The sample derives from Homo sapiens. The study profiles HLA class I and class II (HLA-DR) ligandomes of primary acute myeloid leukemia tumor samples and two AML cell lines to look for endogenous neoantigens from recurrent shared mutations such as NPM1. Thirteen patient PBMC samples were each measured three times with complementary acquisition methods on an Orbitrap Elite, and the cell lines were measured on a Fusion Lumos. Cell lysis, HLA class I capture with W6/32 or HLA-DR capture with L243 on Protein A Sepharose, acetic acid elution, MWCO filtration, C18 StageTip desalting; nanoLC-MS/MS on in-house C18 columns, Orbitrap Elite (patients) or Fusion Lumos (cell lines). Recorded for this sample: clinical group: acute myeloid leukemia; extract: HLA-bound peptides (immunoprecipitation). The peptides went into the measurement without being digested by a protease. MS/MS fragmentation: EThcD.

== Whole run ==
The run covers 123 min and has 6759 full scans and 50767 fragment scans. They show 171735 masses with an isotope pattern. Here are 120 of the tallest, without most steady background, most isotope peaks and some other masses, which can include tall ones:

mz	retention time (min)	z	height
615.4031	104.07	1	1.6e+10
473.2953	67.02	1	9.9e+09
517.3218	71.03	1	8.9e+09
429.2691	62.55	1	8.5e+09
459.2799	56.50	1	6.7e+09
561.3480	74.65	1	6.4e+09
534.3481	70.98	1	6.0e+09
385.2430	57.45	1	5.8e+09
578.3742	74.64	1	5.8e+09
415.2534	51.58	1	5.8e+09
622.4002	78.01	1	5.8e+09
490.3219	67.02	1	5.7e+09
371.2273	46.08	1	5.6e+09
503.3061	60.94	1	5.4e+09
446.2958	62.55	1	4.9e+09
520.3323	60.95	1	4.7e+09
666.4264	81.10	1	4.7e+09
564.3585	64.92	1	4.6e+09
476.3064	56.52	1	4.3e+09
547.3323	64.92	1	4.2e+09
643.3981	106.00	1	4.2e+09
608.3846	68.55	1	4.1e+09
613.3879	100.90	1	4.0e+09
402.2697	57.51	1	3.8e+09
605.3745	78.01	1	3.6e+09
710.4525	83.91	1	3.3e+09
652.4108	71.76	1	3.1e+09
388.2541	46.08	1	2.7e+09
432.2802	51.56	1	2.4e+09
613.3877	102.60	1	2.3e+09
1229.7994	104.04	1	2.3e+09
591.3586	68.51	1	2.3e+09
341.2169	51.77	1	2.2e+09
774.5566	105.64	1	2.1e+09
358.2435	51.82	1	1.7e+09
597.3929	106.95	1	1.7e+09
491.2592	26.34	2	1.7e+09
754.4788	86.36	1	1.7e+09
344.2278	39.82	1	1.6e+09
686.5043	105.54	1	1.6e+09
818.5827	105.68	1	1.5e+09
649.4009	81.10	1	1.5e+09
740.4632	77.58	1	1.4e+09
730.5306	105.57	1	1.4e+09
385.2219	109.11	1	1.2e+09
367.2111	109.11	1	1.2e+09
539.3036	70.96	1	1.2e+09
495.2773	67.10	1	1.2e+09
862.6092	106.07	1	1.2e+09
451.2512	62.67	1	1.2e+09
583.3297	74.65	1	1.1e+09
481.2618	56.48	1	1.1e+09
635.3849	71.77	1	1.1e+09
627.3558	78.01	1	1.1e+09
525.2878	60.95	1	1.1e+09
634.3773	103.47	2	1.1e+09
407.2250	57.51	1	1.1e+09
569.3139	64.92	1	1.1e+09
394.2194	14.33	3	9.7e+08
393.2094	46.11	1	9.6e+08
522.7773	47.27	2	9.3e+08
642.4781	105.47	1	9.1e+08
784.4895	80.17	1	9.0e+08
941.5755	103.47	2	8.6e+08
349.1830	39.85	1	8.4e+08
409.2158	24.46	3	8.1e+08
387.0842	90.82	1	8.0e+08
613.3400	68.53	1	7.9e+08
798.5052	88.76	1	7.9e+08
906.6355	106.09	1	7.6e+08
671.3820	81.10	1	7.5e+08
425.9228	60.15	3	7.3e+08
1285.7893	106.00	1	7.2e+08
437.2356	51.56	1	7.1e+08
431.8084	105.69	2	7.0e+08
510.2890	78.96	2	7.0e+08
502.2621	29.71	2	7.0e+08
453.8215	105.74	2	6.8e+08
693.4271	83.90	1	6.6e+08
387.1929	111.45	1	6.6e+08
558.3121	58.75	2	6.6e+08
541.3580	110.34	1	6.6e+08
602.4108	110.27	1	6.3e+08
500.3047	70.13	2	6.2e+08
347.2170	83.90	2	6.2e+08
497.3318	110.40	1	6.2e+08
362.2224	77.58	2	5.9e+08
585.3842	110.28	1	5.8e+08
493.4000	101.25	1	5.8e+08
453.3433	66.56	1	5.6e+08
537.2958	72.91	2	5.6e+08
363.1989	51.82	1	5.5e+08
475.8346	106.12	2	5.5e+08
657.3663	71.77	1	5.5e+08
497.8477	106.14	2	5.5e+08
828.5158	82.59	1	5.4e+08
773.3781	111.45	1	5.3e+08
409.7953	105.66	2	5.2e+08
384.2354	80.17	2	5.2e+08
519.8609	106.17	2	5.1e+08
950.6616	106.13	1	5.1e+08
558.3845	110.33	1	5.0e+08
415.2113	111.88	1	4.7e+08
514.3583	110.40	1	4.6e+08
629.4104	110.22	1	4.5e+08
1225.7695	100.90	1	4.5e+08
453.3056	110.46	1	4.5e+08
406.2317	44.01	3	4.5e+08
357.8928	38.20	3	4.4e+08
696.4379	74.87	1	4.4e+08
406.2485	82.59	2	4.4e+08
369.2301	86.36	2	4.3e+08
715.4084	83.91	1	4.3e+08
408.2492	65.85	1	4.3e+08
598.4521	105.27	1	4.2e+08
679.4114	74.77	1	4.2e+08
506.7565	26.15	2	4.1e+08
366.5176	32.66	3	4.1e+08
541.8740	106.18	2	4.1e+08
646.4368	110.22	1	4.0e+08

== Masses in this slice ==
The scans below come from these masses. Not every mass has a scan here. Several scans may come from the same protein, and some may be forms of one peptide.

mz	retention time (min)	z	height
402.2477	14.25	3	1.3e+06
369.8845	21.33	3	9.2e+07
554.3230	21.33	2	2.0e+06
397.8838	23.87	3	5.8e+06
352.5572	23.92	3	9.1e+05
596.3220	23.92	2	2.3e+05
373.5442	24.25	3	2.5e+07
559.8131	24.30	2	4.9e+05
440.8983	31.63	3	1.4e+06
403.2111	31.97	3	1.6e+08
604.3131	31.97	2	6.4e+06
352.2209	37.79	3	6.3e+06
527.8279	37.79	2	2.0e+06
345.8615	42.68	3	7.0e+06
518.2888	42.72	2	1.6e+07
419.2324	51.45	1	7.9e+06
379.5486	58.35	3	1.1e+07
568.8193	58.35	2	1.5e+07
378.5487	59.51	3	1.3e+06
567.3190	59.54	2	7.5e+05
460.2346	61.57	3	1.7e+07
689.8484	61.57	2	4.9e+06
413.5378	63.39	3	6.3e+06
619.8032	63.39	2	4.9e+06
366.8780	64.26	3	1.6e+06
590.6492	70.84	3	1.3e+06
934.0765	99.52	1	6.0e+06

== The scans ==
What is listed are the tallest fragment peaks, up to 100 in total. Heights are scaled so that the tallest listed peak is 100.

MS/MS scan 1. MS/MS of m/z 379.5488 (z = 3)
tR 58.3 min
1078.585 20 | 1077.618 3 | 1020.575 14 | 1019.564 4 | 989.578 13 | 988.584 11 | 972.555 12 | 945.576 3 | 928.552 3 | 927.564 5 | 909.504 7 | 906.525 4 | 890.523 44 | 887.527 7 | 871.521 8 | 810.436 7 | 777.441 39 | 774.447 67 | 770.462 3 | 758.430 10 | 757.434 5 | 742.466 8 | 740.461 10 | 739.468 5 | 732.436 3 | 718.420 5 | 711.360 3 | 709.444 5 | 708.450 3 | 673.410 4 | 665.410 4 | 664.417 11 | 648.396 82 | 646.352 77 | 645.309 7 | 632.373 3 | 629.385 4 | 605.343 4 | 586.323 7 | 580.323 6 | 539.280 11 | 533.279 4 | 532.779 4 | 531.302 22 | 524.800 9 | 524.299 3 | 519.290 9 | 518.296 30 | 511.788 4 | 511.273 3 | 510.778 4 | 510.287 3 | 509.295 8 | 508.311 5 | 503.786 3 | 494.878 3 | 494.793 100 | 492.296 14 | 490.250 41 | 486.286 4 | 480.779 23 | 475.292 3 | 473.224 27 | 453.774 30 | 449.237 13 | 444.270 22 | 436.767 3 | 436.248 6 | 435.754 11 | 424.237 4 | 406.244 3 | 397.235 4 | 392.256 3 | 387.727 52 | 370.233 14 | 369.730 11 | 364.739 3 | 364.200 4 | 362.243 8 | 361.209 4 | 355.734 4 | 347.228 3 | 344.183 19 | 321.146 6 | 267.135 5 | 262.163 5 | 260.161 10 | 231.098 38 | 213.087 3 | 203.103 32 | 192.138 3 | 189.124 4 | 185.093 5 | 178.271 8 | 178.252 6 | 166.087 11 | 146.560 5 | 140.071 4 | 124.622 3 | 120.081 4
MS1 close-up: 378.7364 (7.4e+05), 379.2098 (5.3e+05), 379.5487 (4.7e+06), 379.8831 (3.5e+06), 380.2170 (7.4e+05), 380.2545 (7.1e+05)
Shortlist: {"TELERKLTF": "confident"}
From: Cell cycle progression protein 1 (CCPG1, Q9ULG6)
Peak identities: y1 = 166.087 | y2 = 267.135 | y4 = 508.311 | y5 = 664.417 | y6²⁺ = 397.235 | y7²⁺ = 453.774 | y8²⁺ = 518.296 | z3 = 364.200 | z4 = 492.296 | z5 = 648.396 | z6 = 777.441 | z7 = 890.523 | z8 = 1019.564 | z8²⁺ = 510.287 | b2 = 231.098 | b3 = 344.183 | b4 = 473.224 | b7²⁺ = 435.754 | b8²⁺ = 486.286 | c3 = 361.209 | c4 = 490.250 | c5 = 646.352 | c6 = 774.447 | c6²⁺ = 387.727 | c7 = 887.527 | c7²⁺ = 444.270 | c8 = 988.584 | c8²⁺ = 494.793 | y8-H2O²⁺ = 509.295 | z8+H = 1020.575 | b2-H2O = 213.087 | a2 = 203.103 | imm(F) = 120.081

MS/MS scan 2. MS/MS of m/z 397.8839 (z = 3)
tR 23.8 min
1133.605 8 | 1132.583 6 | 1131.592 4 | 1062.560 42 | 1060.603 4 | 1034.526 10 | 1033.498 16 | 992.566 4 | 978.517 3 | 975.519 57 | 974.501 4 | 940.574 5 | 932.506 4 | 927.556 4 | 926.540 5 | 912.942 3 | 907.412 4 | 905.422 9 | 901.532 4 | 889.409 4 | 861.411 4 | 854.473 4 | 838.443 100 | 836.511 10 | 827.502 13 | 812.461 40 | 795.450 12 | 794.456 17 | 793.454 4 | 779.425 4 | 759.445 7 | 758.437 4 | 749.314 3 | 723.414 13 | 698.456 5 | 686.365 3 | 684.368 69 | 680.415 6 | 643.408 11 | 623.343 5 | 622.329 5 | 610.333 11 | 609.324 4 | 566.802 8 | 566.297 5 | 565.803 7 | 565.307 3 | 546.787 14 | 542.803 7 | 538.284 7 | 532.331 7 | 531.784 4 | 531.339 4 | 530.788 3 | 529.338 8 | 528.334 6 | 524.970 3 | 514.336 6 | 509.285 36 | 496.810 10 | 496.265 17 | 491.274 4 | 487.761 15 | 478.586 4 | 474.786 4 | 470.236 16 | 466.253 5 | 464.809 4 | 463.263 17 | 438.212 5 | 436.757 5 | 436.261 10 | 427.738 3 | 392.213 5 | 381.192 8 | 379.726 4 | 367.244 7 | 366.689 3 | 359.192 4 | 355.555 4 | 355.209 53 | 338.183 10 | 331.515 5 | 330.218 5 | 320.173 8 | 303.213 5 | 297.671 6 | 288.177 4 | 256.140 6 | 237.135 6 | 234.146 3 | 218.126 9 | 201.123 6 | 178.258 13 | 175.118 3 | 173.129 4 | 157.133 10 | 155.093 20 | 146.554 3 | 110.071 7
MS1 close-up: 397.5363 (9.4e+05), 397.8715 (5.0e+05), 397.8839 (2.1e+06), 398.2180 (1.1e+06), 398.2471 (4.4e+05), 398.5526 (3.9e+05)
Shortlist: {"VTHDITKYSK": "confident"}
From: Catalase (CAT, P04040)
Peak identities: y2 = 234.146 | y7²⁺ = 427.738 | y8²⁺ = 496.265 | y9²⁺ = 546.787 | z2 = 218.126 | z3 = 381.192 | z4 = 509.285 | z5 = 610.333 | z6 = 723.414 | z7 = 838.443 | b2 = 201.123 | b3 = 338.183 | b5 = 566.297 | c3 = 355.209 | c4 = 470.236 | c6 = 684.368 | c7 = 812.461 | c8 = 975.519 | c9 = 1062.560 | c9²⁺ = 531.784 | y5-NH3 = 609.324 | y8-NH3 = 974.501 | b3-H2O = 320.173 | a2 = 173.129 | precursor-NH3³⁺ = 392.213 | imm(H) = 110.071

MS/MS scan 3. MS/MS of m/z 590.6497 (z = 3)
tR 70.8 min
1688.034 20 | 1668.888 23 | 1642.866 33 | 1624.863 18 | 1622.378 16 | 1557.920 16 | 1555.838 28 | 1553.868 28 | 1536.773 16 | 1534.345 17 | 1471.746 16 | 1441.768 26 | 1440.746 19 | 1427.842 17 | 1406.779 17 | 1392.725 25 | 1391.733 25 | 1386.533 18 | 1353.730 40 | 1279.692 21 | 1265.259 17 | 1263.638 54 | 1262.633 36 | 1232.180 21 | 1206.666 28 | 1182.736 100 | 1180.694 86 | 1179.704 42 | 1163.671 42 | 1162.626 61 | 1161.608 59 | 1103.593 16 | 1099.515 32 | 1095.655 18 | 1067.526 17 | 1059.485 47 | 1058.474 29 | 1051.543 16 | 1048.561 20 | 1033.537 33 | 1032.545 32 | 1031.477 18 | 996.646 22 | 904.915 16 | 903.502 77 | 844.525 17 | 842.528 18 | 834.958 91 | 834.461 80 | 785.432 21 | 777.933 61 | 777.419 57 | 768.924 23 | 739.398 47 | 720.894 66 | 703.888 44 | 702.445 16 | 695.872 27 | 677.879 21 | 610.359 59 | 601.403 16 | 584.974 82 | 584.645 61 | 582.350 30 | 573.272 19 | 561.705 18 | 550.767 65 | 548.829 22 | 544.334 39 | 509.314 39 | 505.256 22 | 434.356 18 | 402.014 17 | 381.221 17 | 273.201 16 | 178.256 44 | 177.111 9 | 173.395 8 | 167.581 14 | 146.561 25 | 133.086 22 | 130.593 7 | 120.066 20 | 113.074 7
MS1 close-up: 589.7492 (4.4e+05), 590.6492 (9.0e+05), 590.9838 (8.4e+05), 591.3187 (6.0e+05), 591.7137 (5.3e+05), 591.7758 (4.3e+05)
Shortlist: {"ISYKTEEKPIFSLNT": "confident"}
From: ATP synthase F(1) complex subunit gamma, mitochondrial (ATP5F1C, P36542)
Peak identities: y1 = 120.066 | y9 = 1048.561 | y12 = 1406.779 | y12²⁺ = 703.888 | z8 = 903.502 | z9 = 1032.545 | z10 = 1161.608 | z11 = 1262.633 | z12²⁺ = 695.872 | b13²⁺ = 768.924 | c3 = 381.221 | c4 = 509.314 | c5 = 610.359 | c6 = 739.398 | c10 = 1206.666 | c11 = 1353.730 | c12 = 1440.746 | c12²⁺ = 720.894 | c13 = 1553.868 | c13²⁺ = 777.419 | c14²⁺ = 834.461 | precursor-H2O³⁺ = 584.645 | precursor-NH3³⁺ = 584.974 | c14²⁺ M+1 = 834.958 | z11 M+1 = 1263.638

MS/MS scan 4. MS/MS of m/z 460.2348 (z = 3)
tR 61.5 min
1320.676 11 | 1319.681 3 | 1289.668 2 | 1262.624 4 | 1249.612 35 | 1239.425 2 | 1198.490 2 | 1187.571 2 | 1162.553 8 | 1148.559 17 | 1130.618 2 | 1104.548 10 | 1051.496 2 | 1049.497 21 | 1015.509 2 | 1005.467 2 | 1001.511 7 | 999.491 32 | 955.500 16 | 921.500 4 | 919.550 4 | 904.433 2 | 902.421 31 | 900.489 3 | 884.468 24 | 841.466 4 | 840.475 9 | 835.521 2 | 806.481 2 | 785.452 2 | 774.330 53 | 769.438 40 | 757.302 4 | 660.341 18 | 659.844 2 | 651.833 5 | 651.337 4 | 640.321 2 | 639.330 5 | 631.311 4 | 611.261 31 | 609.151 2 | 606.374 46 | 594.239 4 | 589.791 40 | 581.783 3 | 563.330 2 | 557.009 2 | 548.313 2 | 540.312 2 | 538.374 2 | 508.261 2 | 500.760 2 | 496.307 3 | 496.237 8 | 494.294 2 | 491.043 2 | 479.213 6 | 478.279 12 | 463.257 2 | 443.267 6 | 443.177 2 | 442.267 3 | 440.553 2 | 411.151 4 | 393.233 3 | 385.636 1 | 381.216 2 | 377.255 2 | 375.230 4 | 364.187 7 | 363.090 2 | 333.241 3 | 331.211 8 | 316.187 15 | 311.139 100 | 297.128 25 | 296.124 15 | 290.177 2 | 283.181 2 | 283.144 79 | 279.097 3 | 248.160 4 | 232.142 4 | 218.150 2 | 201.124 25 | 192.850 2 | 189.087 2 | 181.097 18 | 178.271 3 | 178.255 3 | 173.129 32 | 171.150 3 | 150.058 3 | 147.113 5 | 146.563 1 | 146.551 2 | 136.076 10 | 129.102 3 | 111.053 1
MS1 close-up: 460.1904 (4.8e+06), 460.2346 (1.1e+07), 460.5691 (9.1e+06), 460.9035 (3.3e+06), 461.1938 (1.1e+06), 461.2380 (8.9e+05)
Shortlist: {"TVYDDYKFVTK": "confident"}
From: Nucleolar protein 10 (NOL10, Q9BSC4)
Peak identities: y1 = 147.113 | y2 = 248.160 | y4 = 494.294 | y6 = 785.452 | y6²⁺ = 393.233 | y7 = 900.489 | y8 = 1015.509 | y8²⁺ = 508.261 | y9²⁺ = 589.791 | y10²⁺ = 639.330 | z2 = 232.142 | z3 = 331.211 | z4 = 478.279 | z5 = 606.374 | z6 = 769.438 | z7 = 884.468 | z8 = 999.491 | z9 = 1162.553 | z9²⁺ = 581.783 | z10²⁺ = 631.311 | b2 = 201.124 | b3 = 364.187 | b4 = 479.213 | b5 = 594.239 | b6 = 757.302 | c2 = 218.150 | c3 = 381.216 | c4 = 496.237 | c5 = 611.261 | c6 = 774.330 | c7 = 902.421 | c8 = 1049.497 | c9 = 1148.559 | c10 = 1249.612 | y1-H2O = 129.102 | z10+H = 1262.624 | a2 = 173.129 | int(YD) = 279.097 | imm(Y) = 136.076

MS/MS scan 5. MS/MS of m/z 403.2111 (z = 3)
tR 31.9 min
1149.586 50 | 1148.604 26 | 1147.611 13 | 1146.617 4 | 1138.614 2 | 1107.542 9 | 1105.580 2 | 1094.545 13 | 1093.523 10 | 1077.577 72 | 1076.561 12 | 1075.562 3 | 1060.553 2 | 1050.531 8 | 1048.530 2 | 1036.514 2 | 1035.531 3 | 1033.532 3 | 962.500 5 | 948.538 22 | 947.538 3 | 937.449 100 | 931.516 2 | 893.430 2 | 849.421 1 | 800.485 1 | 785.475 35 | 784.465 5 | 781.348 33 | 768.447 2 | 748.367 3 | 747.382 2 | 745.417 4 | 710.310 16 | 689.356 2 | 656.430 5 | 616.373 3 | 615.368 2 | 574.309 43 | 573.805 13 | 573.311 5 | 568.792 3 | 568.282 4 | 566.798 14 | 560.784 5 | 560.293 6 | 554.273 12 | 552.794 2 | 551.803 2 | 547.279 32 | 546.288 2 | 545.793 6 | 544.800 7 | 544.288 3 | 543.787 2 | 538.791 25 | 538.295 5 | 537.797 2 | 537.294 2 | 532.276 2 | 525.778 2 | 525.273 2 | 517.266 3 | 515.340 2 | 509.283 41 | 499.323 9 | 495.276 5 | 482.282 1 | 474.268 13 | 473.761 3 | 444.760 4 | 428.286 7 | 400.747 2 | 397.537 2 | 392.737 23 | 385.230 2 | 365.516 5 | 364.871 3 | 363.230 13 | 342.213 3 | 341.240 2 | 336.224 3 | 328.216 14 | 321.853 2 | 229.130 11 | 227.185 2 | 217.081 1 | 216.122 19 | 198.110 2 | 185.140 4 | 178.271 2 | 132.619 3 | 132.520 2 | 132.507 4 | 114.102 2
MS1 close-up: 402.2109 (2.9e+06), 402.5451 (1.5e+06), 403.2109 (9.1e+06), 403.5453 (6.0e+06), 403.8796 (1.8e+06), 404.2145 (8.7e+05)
Shortlist: {"DEYERARRL": "confident"}
From: Pre-mRNA-processing factor 6 (PRPF6, O94906)
Peak identities: y4 = 515.340 | y5²⁺ = 336.224 | y6 = 800.485 | y6²⁺ = 400.747 | y7²⁺ = 482.282 | y7³⁺ = 321.853 | y8³⁺ = 364.871 | z3 = 428.286 | z4 = 499.323 | z5²⁺ = 328.216 | z6 = 784.465 | z6²⁺ = 392.737 | z7 = 947.538 | z7²⁺ = 474.268 | z8²⁺ = 538.791 | c5 = 710.310 | c6 = 781.348 | c7 = 937.449 | c8²⁺ = 547.279 | y7-NH3²⁺ = 473.761 | y8-NH3 = 1075.562 | y8-H2O²⁺ = 537.797 | z5+H = 656.430 | z6+H = 785.475 | z7+H = 948.538 | z8+H = 1077.577 | a2 = 217.081 | precursor-NH3³⁺ = 397.537

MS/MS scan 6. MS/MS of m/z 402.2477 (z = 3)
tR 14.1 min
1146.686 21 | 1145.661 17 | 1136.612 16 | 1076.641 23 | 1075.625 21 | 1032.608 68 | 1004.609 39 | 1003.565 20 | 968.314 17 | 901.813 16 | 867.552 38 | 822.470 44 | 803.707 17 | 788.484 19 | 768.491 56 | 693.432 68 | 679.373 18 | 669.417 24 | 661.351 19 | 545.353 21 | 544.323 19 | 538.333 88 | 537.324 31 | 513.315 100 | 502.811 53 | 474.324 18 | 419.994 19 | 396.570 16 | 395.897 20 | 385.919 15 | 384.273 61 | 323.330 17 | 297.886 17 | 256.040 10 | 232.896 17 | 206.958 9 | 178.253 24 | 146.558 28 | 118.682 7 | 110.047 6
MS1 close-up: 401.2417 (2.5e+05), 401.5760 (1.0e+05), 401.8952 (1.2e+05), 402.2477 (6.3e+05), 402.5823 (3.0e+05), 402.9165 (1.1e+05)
Shortlist: {"RIPERVVHAK": "confident"}
From: Catalase (CAT, P04040)
Peak identities: z5 = 537.324 | z6 = 693.432 | z7 = 822.470 | z9 = 1032.608 | c3 = 384.273 | c4 = 513.315 | c5 = 669.417 | c6 = 768.491 | c7 = 867.552 | c8 = 1004.609 | c8²⁺ = 502.811 | c9²⁺ = 538.333 | precursor-NH3³⁺ = 396.570

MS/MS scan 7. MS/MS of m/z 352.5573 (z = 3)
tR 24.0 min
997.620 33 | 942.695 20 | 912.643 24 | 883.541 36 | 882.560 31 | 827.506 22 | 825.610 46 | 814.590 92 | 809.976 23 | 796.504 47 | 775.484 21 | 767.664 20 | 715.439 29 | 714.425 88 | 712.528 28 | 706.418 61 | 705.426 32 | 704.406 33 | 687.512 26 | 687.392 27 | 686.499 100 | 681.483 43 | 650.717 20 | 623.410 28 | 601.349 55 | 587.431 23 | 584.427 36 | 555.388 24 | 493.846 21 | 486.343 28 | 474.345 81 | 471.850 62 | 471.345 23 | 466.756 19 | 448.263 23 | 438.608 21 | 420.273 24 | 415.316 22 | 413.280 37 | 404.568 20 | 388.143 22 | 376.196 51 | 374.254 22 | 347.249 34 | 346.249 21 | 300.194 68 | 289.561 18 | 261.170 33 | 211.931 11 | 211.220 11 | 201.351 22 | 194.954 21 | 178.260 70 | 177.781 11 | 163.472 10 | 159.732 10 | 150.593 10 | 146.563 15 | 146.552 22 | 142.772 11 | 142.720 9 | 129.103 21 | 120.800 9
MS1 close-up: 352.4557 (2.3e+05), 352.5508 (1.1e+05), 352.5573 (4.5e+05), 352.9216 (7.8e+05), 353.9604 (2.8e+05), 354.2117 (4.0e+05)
Shortlist: {"RSDKPLLVK": "confident"}
From: Nucleolar protein 10 (NOL10, Q9BSC4)
Peak identities: z6 = 681.483 | z7 = 796.504 | z8 = 883.541 | c2 = 261.170 | c3 = 376.196 | c5 = 601.349 | c6 = 714.425 | c7 = 827.506 | y1-H2O = 129.103

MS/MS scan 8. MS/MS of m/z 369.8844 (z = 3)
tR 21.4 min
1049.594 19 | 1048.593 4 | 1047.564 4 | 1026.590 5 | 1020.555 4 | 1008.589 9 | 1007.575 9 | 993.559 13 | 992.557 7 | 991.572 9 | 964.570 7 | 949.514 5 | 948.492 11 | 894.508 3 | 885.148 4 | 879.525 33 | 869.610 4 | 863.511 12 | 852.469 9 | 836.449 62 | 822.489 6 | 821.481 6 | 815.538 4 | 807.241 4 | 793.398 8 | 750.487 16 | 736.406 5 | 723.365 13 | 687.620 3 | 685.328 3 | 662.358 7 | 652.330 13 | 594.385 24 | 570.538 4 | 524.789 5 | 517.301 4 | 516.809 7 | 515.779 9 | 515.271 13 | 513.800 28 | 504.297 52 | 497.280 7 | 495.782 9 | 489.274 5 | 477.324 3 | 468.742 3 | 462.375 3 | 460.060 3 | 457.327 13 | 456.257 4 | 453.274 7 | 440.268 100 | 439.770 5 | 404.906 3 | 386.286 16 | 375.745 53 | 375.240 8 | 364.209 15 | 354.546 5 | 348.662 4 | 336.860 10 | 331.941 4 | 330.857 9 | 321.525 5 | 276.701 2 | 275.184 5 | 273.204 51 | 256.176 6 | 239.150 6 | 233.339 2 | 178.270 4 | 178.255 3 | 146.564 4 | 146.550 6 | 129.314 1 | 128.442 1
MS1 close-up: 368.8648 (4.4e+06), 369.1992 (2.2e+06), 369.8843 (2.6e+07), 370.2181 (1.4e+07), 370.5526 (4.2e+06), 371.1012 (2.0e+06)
Shortlist: {"VRLAHREQV": "confident"}
From: DNA replication licensing factor MCM7 (MCM7, P33993)
Peak identities: y7 = 852.469 | y8³⁺ = 336.860 | z4 = 515.271 | z5 = 652.330 | z6 = 723.365 | z7 = 836.449 | z8 = 992.557 | b2 = 256.176 | b8²⁺ = 495.782 | c2 = 273.204 | c3 = 386.286 | c4 = 457.327 | c5 = 594.385 | c6 = 750.487 | c6²⁺ = 375.745 | c7 = 879.525 | c7²⁺ = 440.268 | c8 = 1007.575 | c8²⁺ = 504.297 | z8+H = 993.559 | b2-NH3 = 239.150 | precursor-NH3³⁺ = 364.209

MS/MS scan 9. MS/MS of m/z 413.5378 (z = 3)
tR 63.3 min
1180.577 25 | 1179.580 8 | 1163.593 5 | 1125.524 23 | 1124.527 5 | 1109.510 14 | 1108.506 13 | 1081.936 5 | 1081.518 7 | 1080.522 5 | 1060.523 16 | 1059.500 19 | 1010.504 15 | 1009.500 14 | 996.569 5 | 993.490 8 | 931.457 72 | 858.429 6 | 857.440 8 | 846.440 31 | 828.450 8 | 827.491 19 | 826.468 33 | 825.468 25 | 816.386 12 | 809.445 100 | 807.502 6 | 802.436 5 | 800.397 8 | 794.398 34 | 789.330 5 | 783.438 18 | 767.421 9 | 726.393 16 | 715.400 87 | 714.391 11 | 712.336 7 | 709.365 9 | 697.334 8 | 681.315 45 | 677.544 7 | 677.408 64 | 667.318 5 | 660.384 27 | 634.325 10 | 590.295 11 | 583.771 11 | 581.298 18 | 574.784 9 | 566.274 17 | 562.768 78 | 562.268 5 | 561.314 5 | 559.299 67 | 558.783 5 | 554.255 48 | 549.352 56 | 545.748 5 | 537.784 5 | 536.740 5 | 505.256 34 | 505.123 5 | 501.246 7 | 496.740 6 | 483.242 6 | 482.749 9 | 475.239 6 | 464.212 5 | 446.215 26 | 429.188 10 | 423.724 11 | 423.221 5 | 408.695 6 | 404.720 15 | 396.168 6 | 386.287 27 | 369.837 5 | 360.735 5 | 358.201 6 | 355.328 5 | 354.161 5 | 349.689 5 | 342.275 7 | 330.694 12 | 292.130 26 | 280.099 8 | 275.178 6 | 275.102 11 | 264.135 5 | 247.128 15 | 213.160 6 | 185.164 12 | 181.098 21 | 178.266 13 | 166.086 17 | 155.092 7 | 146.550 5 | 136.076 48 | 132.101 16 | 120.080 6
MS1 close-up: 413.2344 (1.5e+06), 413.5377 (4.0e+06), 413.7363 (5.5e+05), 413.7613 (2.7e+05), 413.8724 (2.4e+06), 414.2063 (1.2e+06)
Shortlist: {"YQHIRMYDL": "confident"}
From: Target of rapamycin complex subunit LST8 (MLST8, Q9BVC4)
Peak identities: y1 = 132.101 | y2 = 247.128 | y5 = 697.334 | z5 = 681.315 | z6 = 794.398 | z7 = 931.457 | b2 = 292.130 | b3 = 429.188 | b5²⁺ = 349.689 | b7²⁺ = 496.740 | b8²⁺ = 554.255 | c1 = 181.098 | c3 = 446.215 | c4 = 559.299 | c5 = 715.400 | c5²⁺ = 358.201 | c6 = 846.440 | c6²⁺ = 423.724 | c7 = 1009.500 | c7²⁺ = 505.256 | c8 = 1124.527 | c8²⁺ = 562.768 | z8+H = 1060.523 | b2-NH3 = 275.102 | b8-NH3²⁺ = 545.748 | c5-H = 714.391 | a2 = 264.135 | imm(Y) = 136.076 | c7 M+1 = 1010.504

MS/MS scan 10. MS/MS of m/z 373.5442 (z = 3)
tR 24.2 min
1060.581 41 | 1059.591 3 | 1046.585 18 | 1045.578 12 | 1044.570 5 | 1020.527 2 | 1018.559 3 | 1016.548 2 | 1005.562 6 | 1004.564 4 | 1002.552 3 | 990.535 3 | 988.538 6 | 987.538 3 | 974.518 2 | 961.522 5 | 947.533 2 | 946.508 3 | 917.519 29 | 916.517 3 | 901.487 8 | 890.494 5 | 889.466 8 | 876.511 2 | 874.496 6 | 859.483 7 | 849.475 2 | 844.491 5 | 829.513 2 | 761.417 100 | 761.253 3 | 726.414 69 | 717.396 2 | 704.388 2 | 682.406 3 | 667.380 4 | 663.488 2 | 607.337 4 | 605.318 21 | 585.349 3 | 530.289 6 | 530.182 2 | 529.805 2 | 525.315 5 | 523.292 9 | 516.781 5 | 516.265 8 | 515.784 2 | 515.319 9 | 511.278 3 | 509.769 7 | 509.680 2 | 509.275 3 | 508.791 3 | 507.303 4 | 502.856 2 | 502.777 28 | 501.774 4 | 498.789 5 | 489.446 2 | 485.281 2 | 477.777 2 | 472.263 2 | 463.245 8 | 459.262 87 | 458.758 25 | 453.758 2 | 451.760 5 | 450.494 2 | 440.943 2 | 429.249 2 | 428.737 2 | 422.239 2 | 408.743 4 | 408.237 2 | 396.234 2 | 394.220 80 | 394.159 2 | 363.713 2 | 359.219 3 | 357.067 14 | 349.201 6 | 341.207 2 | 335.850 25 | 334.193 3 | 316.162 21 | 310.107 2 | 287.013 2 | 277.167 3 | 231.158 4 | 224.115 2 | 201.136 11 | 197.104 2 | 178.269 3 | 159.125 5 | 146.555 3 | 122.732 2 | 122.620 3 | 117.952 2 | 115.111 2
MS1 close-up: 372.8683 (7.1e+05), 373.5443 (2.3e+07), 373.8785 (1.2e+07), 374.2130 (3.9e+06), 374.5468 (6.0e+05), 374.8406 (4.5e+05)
Shortlist: {"GRYNPRRSL": "confident"}
From: DNA replication licensing factor MCM7 (MCM7, P33993)
Peak identities: z3 = 359.219 | z4 = 515.319 | z6 = 726.414 | z6²⁺ = 363.713 | z7 = 889.466 | z8 = 1045.578 | z8²⁺ = 523.292 | b8 = 987.538 | c2 = 231.158 | c3 = 394.220 | c5 = 605.318 | c6 = 761.417 | c7 = 917.519 | c7²⁺ = 459.262 | c8 = 1004.564 | c8²⁺ = 502.777 | y8-NH3 = 1044.570 | z8+H = 1046.585 | b2-NH3 = 197.104 | c7-H = 916.517 | a3 = 349.201

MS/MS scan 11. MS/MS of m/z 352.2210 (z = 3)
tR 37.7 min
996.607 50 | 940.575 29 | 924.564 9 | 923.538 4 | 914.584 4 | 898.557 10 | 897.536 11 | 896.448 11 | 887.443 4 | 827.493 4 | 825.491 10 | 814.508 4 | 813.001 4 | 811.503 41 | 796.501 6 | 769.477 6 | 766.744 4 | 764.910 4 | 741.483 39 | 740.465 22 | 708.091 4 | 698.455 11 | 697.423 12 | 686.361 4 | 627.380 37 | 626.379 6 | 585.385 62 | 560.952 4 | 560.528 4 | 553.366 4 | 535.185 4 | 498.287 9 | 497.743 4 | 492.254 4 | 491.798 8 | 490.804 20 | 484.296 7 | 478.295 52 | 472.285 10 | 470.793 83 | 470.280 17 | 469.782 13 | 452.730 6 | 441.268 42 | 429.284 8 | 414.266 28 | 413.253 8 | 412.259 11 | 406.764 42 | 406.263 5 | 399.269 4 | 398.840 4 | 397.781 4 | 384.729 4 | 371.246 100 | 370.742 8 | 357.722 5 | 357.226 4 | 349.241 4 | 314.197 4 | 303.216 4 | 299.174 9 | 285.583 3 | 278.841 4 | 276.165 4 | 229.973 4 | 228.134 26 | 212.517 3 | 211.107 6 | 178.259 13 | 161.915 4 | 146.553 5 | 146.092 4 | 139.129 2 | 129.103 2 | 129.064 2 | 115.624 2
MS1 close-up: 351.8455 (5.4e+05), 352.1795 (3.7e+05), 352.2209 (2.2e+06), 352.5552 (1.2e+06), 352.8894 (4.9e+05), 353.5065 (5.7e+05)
Shortlist: {"VQALRRAQL": "confident"}
From: GEM-interacting protein (GMIP, Q9P107)
Peak identities: y7²⁺ = 414.266 | y8²⁺ = 478.295 | z5 = 627.380 | z5²⁺ = 314.197 | z6 = 740.465 | z6²⁺ = 370.742 | z7 = 811.503 | z8²⁺ = 470.280 | b2 = 228.134 | b3 = 299.174 | b4 = 412.259 | b8 = 923.538 | c4 = 429.284 | c5 = 585.385 | c6 = 741.483 | c6²⁺ = 371.246 | c7²⁺ = 406.764 | c8 = 940.575 | c8²⁺ = 470.793 | y5-NH3 = 626.379 | y8-NH3²⁺ = 469.782 | z4+H = 472.285 | b2-NH3 = 211.107 | b5-NH3²⁺ = 276.165

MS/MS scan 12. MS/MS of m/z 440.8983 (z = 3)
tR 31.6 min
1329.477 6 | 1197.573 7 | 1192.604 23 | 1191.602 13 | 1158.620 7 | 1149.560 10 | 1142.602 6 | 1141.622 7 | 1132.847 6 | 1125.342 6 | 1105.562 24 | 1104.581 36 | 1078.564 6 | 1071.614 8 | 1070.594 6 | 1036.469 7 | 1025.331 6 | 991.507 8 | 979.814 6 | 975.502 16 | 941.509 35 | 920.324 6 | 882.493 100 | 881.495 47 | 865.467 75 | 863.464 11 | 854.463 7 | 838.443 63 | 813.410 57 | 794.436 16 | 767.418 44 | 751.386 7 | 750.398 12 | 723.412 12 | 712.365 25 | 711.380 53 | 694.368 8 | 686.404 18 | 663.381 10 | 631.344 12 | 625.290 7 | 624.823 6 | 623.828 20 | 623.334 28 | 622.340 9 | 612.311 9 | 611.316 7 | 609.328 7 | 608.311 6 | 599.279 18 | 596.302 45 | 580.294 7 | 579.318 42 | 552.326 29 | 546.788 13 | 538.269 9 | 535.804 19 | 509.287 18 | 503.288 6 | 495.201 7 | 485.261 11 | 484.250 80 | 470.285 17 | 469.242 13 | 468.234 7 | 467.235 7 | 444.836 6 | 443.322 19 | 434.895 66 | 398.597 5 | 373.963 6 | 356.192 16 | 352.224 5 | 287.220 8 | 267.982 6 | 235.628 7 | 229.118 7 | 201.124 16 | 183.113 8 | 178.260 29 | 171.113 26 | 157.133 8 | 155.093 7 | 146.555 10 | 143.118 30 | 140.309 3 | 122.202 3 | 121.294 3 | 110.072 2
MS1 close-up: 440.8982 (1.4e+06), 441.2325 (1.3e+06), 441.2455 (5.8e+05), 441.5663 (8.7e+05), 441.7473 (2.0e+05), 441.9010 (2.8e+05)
Relative to scan 2, this peptide measures about 129.04 Da heavier. Shared peaks include that scan's y9²⁺, z4, z6 and z7. Moved by the same mass: scan 2's c3 to 484.250 (c4 here), c4 to 599.279 (c5 here), c6 to 813.410 (c7 here), c7 to 941.509 (c8 here), c8 to 1104.581 (c9 here).
Shortlist: {"EVTHDITKYSK": "confident"}
From: Catalase (CAT, P04040)
Peak identities: y7 = 854.463 | y9²⁺ = 546.788 | z4 = 509.287 | z6 = 723.412 | z7 = 838.443 | z8 = 975.502 | b2 = 229.118 | c4 = 484.250 | c5 = 599.279 | c6 = 712.365 | c7 = 813.410 | c8 = 941.509 | c9 = 1104.581 | c10 = 1191.602 | c10²⁺ = 596.302 | y5-NH3 = 609.328 | y9-NH3²⁺ = 538.269 | a2 = 201.124 | precursor-H2O³⁺ = 434.895 | imm(H) = 110.072

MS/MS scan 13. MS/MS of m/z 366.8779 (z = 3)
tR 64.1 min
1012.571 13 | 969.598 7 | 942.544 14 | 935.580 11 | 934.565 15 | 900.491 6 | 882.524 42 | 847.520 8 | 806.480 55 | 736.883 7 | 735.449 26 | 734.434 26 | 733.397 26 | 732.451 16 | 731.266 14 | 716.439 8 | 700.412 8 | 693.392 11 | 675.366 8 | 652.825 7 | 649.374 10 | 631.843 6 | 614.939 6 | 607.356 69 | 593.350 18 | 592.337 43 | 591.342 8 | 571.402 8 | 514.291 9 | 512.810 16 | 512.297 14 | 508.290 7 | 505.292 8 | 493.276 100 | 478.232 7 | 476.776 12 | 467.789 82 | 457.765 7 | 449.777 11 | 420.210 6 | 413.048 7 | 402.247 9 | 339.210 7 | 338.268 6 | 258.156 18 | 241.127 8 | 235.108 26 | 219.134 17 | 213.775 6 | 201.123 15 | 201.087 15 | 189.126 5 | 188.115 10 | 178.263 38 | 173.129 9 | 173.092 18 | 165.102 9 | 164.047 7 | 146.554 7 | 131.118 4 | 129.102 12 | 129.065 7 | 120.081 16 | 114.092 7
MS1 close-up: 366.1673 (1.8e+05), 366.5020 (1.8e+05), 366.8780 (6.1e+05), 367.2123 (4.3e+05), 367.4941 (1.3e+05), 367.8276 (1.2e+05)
Shortlist: {"AEFKVTIKY": "confident"}
From: mRNA turnover protein 4 homolog (MRTO4, Q9UKD2)
Peak identities: y7²⁺ = 449.777 | y8²⁺ = 514.291 | z4 = 508.290 | z5 = 607.356 | z6 = 735.449 | z7 = 882.524 | b2 = 201.087 | c4 = 493.276 | c5 = 592.337 | c6 = 693.392 | c7 = 806.480 | c8 = 934.565 | c8²⁺ = 467.789 | y6-NH3 = 734.434 | y8-H2O²⁺ = 505.292 | z8+H = 1012.571 | a2 = 173.092 | int(VT-CO) = 173.129 | int(VT) = 201.123 | imm(F) = 120.081

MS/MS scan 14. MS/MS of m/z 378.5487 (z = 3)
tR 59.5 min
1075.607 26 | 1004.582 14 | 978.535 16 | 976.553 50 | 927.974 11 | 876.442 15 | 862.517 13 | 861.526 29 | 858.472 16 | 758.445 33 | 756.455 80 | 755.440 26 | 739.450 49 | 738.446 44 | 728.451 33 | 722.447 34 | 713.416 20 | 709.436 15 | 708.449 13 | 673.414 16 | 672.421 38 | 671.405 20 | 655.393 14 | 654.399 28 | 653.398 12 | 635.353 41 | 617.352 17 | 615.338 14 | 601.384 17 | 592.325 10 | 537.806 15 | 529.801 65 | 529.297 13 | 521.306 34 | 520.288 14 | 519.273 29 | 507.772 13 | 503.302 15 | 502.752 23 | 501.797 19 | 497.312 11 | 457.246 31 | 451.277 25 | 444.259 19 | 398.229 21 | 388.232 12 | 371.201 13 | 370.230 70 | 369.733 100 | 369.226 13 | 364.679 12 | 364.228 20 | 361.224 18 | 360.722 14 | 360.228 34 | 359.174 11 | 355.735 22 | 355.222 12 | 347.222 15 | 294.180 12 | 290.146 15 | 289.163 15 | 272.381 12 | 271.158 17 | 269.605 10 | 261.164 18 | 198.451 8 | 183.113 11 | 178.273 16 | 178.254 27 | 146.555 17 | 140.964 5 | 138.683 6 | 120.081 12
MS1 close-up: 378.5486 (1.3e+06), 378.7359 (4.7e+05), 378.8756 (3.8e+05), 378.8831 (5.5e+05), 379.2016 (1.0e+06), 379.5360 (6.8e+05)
Shortlist: {"EVFKNLIDR": "probable"}
From: N-alpha-acetyltransferase 16, NatA auxiliary subunit (NAA16, Q6N069)
Peak identities: y2 = 290.146 | y6 = 758.445 | y8 = 1004.582 | c4 = 521.306 | c5 = 635.353 | c7 = 861.526 | c8 = 976.553 | y7-H2O²⁺ = 444.259 | imm(F) = 120.081

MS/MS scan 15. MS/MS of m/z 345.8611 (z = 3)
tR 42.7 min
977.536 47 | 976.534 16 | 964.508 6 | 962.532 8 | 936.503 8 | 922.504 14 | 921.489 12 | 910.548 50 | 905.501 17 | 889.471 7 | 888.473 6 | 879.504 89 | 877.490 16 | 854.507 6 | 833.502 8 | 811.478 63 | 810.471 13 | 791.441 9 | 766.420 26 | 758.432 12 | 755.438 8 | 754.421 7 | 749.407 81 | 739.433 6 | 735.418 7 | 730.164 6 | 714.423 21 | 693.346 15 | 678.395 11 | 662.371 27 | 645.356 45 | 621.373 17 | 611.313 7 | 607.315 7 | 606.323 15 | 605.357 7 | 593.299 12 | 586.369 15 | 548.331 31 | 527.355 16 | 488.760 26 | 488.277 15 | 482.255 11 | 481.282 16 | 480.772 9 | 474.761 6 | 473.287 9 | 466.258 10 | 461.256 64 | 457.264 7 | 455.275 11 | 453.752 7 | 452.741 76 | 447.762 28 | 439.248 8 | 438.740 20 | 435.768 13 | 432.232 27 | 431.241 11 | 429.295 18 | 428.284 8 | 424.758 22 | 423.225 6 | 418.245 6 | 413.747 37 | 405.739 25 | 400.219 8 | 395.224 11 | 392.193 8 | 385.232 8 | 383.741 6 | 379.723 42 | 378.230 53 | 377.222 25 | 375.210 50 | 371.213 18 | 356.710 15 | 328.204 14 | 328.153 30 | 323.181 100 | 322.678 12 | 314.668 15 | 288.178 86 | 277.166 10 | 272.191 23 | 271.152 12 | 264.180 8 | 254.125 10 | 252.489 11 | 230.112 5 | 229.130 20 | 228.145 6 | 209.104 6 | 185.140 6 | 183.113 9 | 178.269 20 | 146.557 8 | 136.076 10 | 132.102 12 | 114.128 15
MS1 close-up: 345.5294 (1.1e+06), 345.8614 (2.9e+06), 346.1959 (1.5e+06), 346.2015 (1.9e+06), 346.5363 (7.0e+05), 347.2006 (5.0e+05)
Shortlist: {"NRSGGRLYL": "confident"}
From: DNA replication licensing factor MCM7 (MCM7, P33993)
Peak identities: y1 = 132.102 | y5 = 621.373 | y6 = 678.395 | z4 = 548.331 | z5 = 605.357 | z6 = 662.371 | z7 = 749.407 | z8 = 905.501 | b2 = 271.152 | b6²⁺ = 314.668 | b7²⁺ = 371.213 | b8²⁺ = 452.741 | c2 = 288.178 | c3 = 375.210 | c4 = 432.232 | c6 = 645.356 | c6²⁺ = 323.181 | c7 = 758.432 | c7²⁺ = 379.723 | c8²⁺ = 461.256 | b2-NH3 = 254.125 | imm(Y) = 136.076

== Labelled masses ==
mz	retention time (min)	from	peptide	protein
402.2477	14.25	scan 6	RIPERVVHAK	CAT
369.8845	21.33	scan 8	VRLAHREQV	MCM7
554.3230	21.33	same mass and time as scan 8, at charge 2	VRLAHREQV	MCM7
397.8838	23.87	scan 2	VTHDITKYSK	CAT
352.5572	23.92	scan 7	RSDKPLLVK	NOL10
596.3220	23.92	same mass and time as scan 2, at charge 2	VTHDITKYSK	CAT
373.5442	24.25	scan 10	GRYNPRRSL	MCM7
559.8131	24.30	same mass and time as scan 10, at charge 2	GRYNPRRSL	MCM7
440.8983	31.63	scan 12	EVTHDITKYSK	CAT
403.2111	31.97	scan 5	DEYERARRL	PRPF6
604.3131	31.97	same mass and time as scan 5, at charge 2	DEYERARRL	PRPF6
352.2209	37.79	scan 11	VQALRRAQL	GMIP
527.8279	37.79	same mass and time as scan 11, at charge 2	VQALRRAQL	GMIP
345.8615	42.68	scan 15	NRSGGRLYL	MCM7
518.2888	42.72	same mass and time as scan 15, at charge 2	NRSGGRLYL	MCM7
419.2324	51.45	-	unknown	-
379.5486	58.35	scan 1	TELERKLTF	CCPG1
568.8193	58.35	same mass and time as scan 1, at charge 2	TELERKLTF	CCPG1
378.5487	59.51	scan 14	EVFKNLIDR	NAA16
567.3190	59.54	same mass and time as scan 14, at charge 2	EVFKNLIDR	NAA16
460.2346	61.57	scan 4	TVYDDYKFVTK	NOL10
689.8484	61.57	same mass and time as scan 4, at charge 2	TVYDDYKFVTK	NOL10
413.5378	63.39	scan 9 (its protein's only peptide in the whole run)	YQHIRMYDL	MLST8 (rests on one peptide)
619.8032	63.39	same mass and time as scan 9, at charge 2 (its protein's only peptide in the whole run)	YQHIRMYDL	MLST8 (rests on one peptide)
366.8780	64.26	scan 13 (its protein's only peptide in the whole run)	AEFKVTIKY	MRTO4 (rests on one peptide)
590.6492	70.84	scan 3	ISYKTEEKPIFSLNT	ATP5F1C
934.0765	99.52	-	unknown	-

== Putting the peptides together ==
- Scans 2, 6 and 12: 3 peptides of Catalase (CAT, P04040). These scans cover residues 68-77 and 86-96 of its 527 residues.
- Scans 4 and 7: 2 peptides of Nucleolar protein 10 (NOL10, Q9BSC4). These scans cover residues 259-267 and 368-378 of its 688 residues.
- Scans 8, 10 and 15: 3 peptides of DNA replication licensing factor MCM7 (MCM7, P33993). These scans cover residues 38-46, 214-222 and 493-501 of its 719 residues.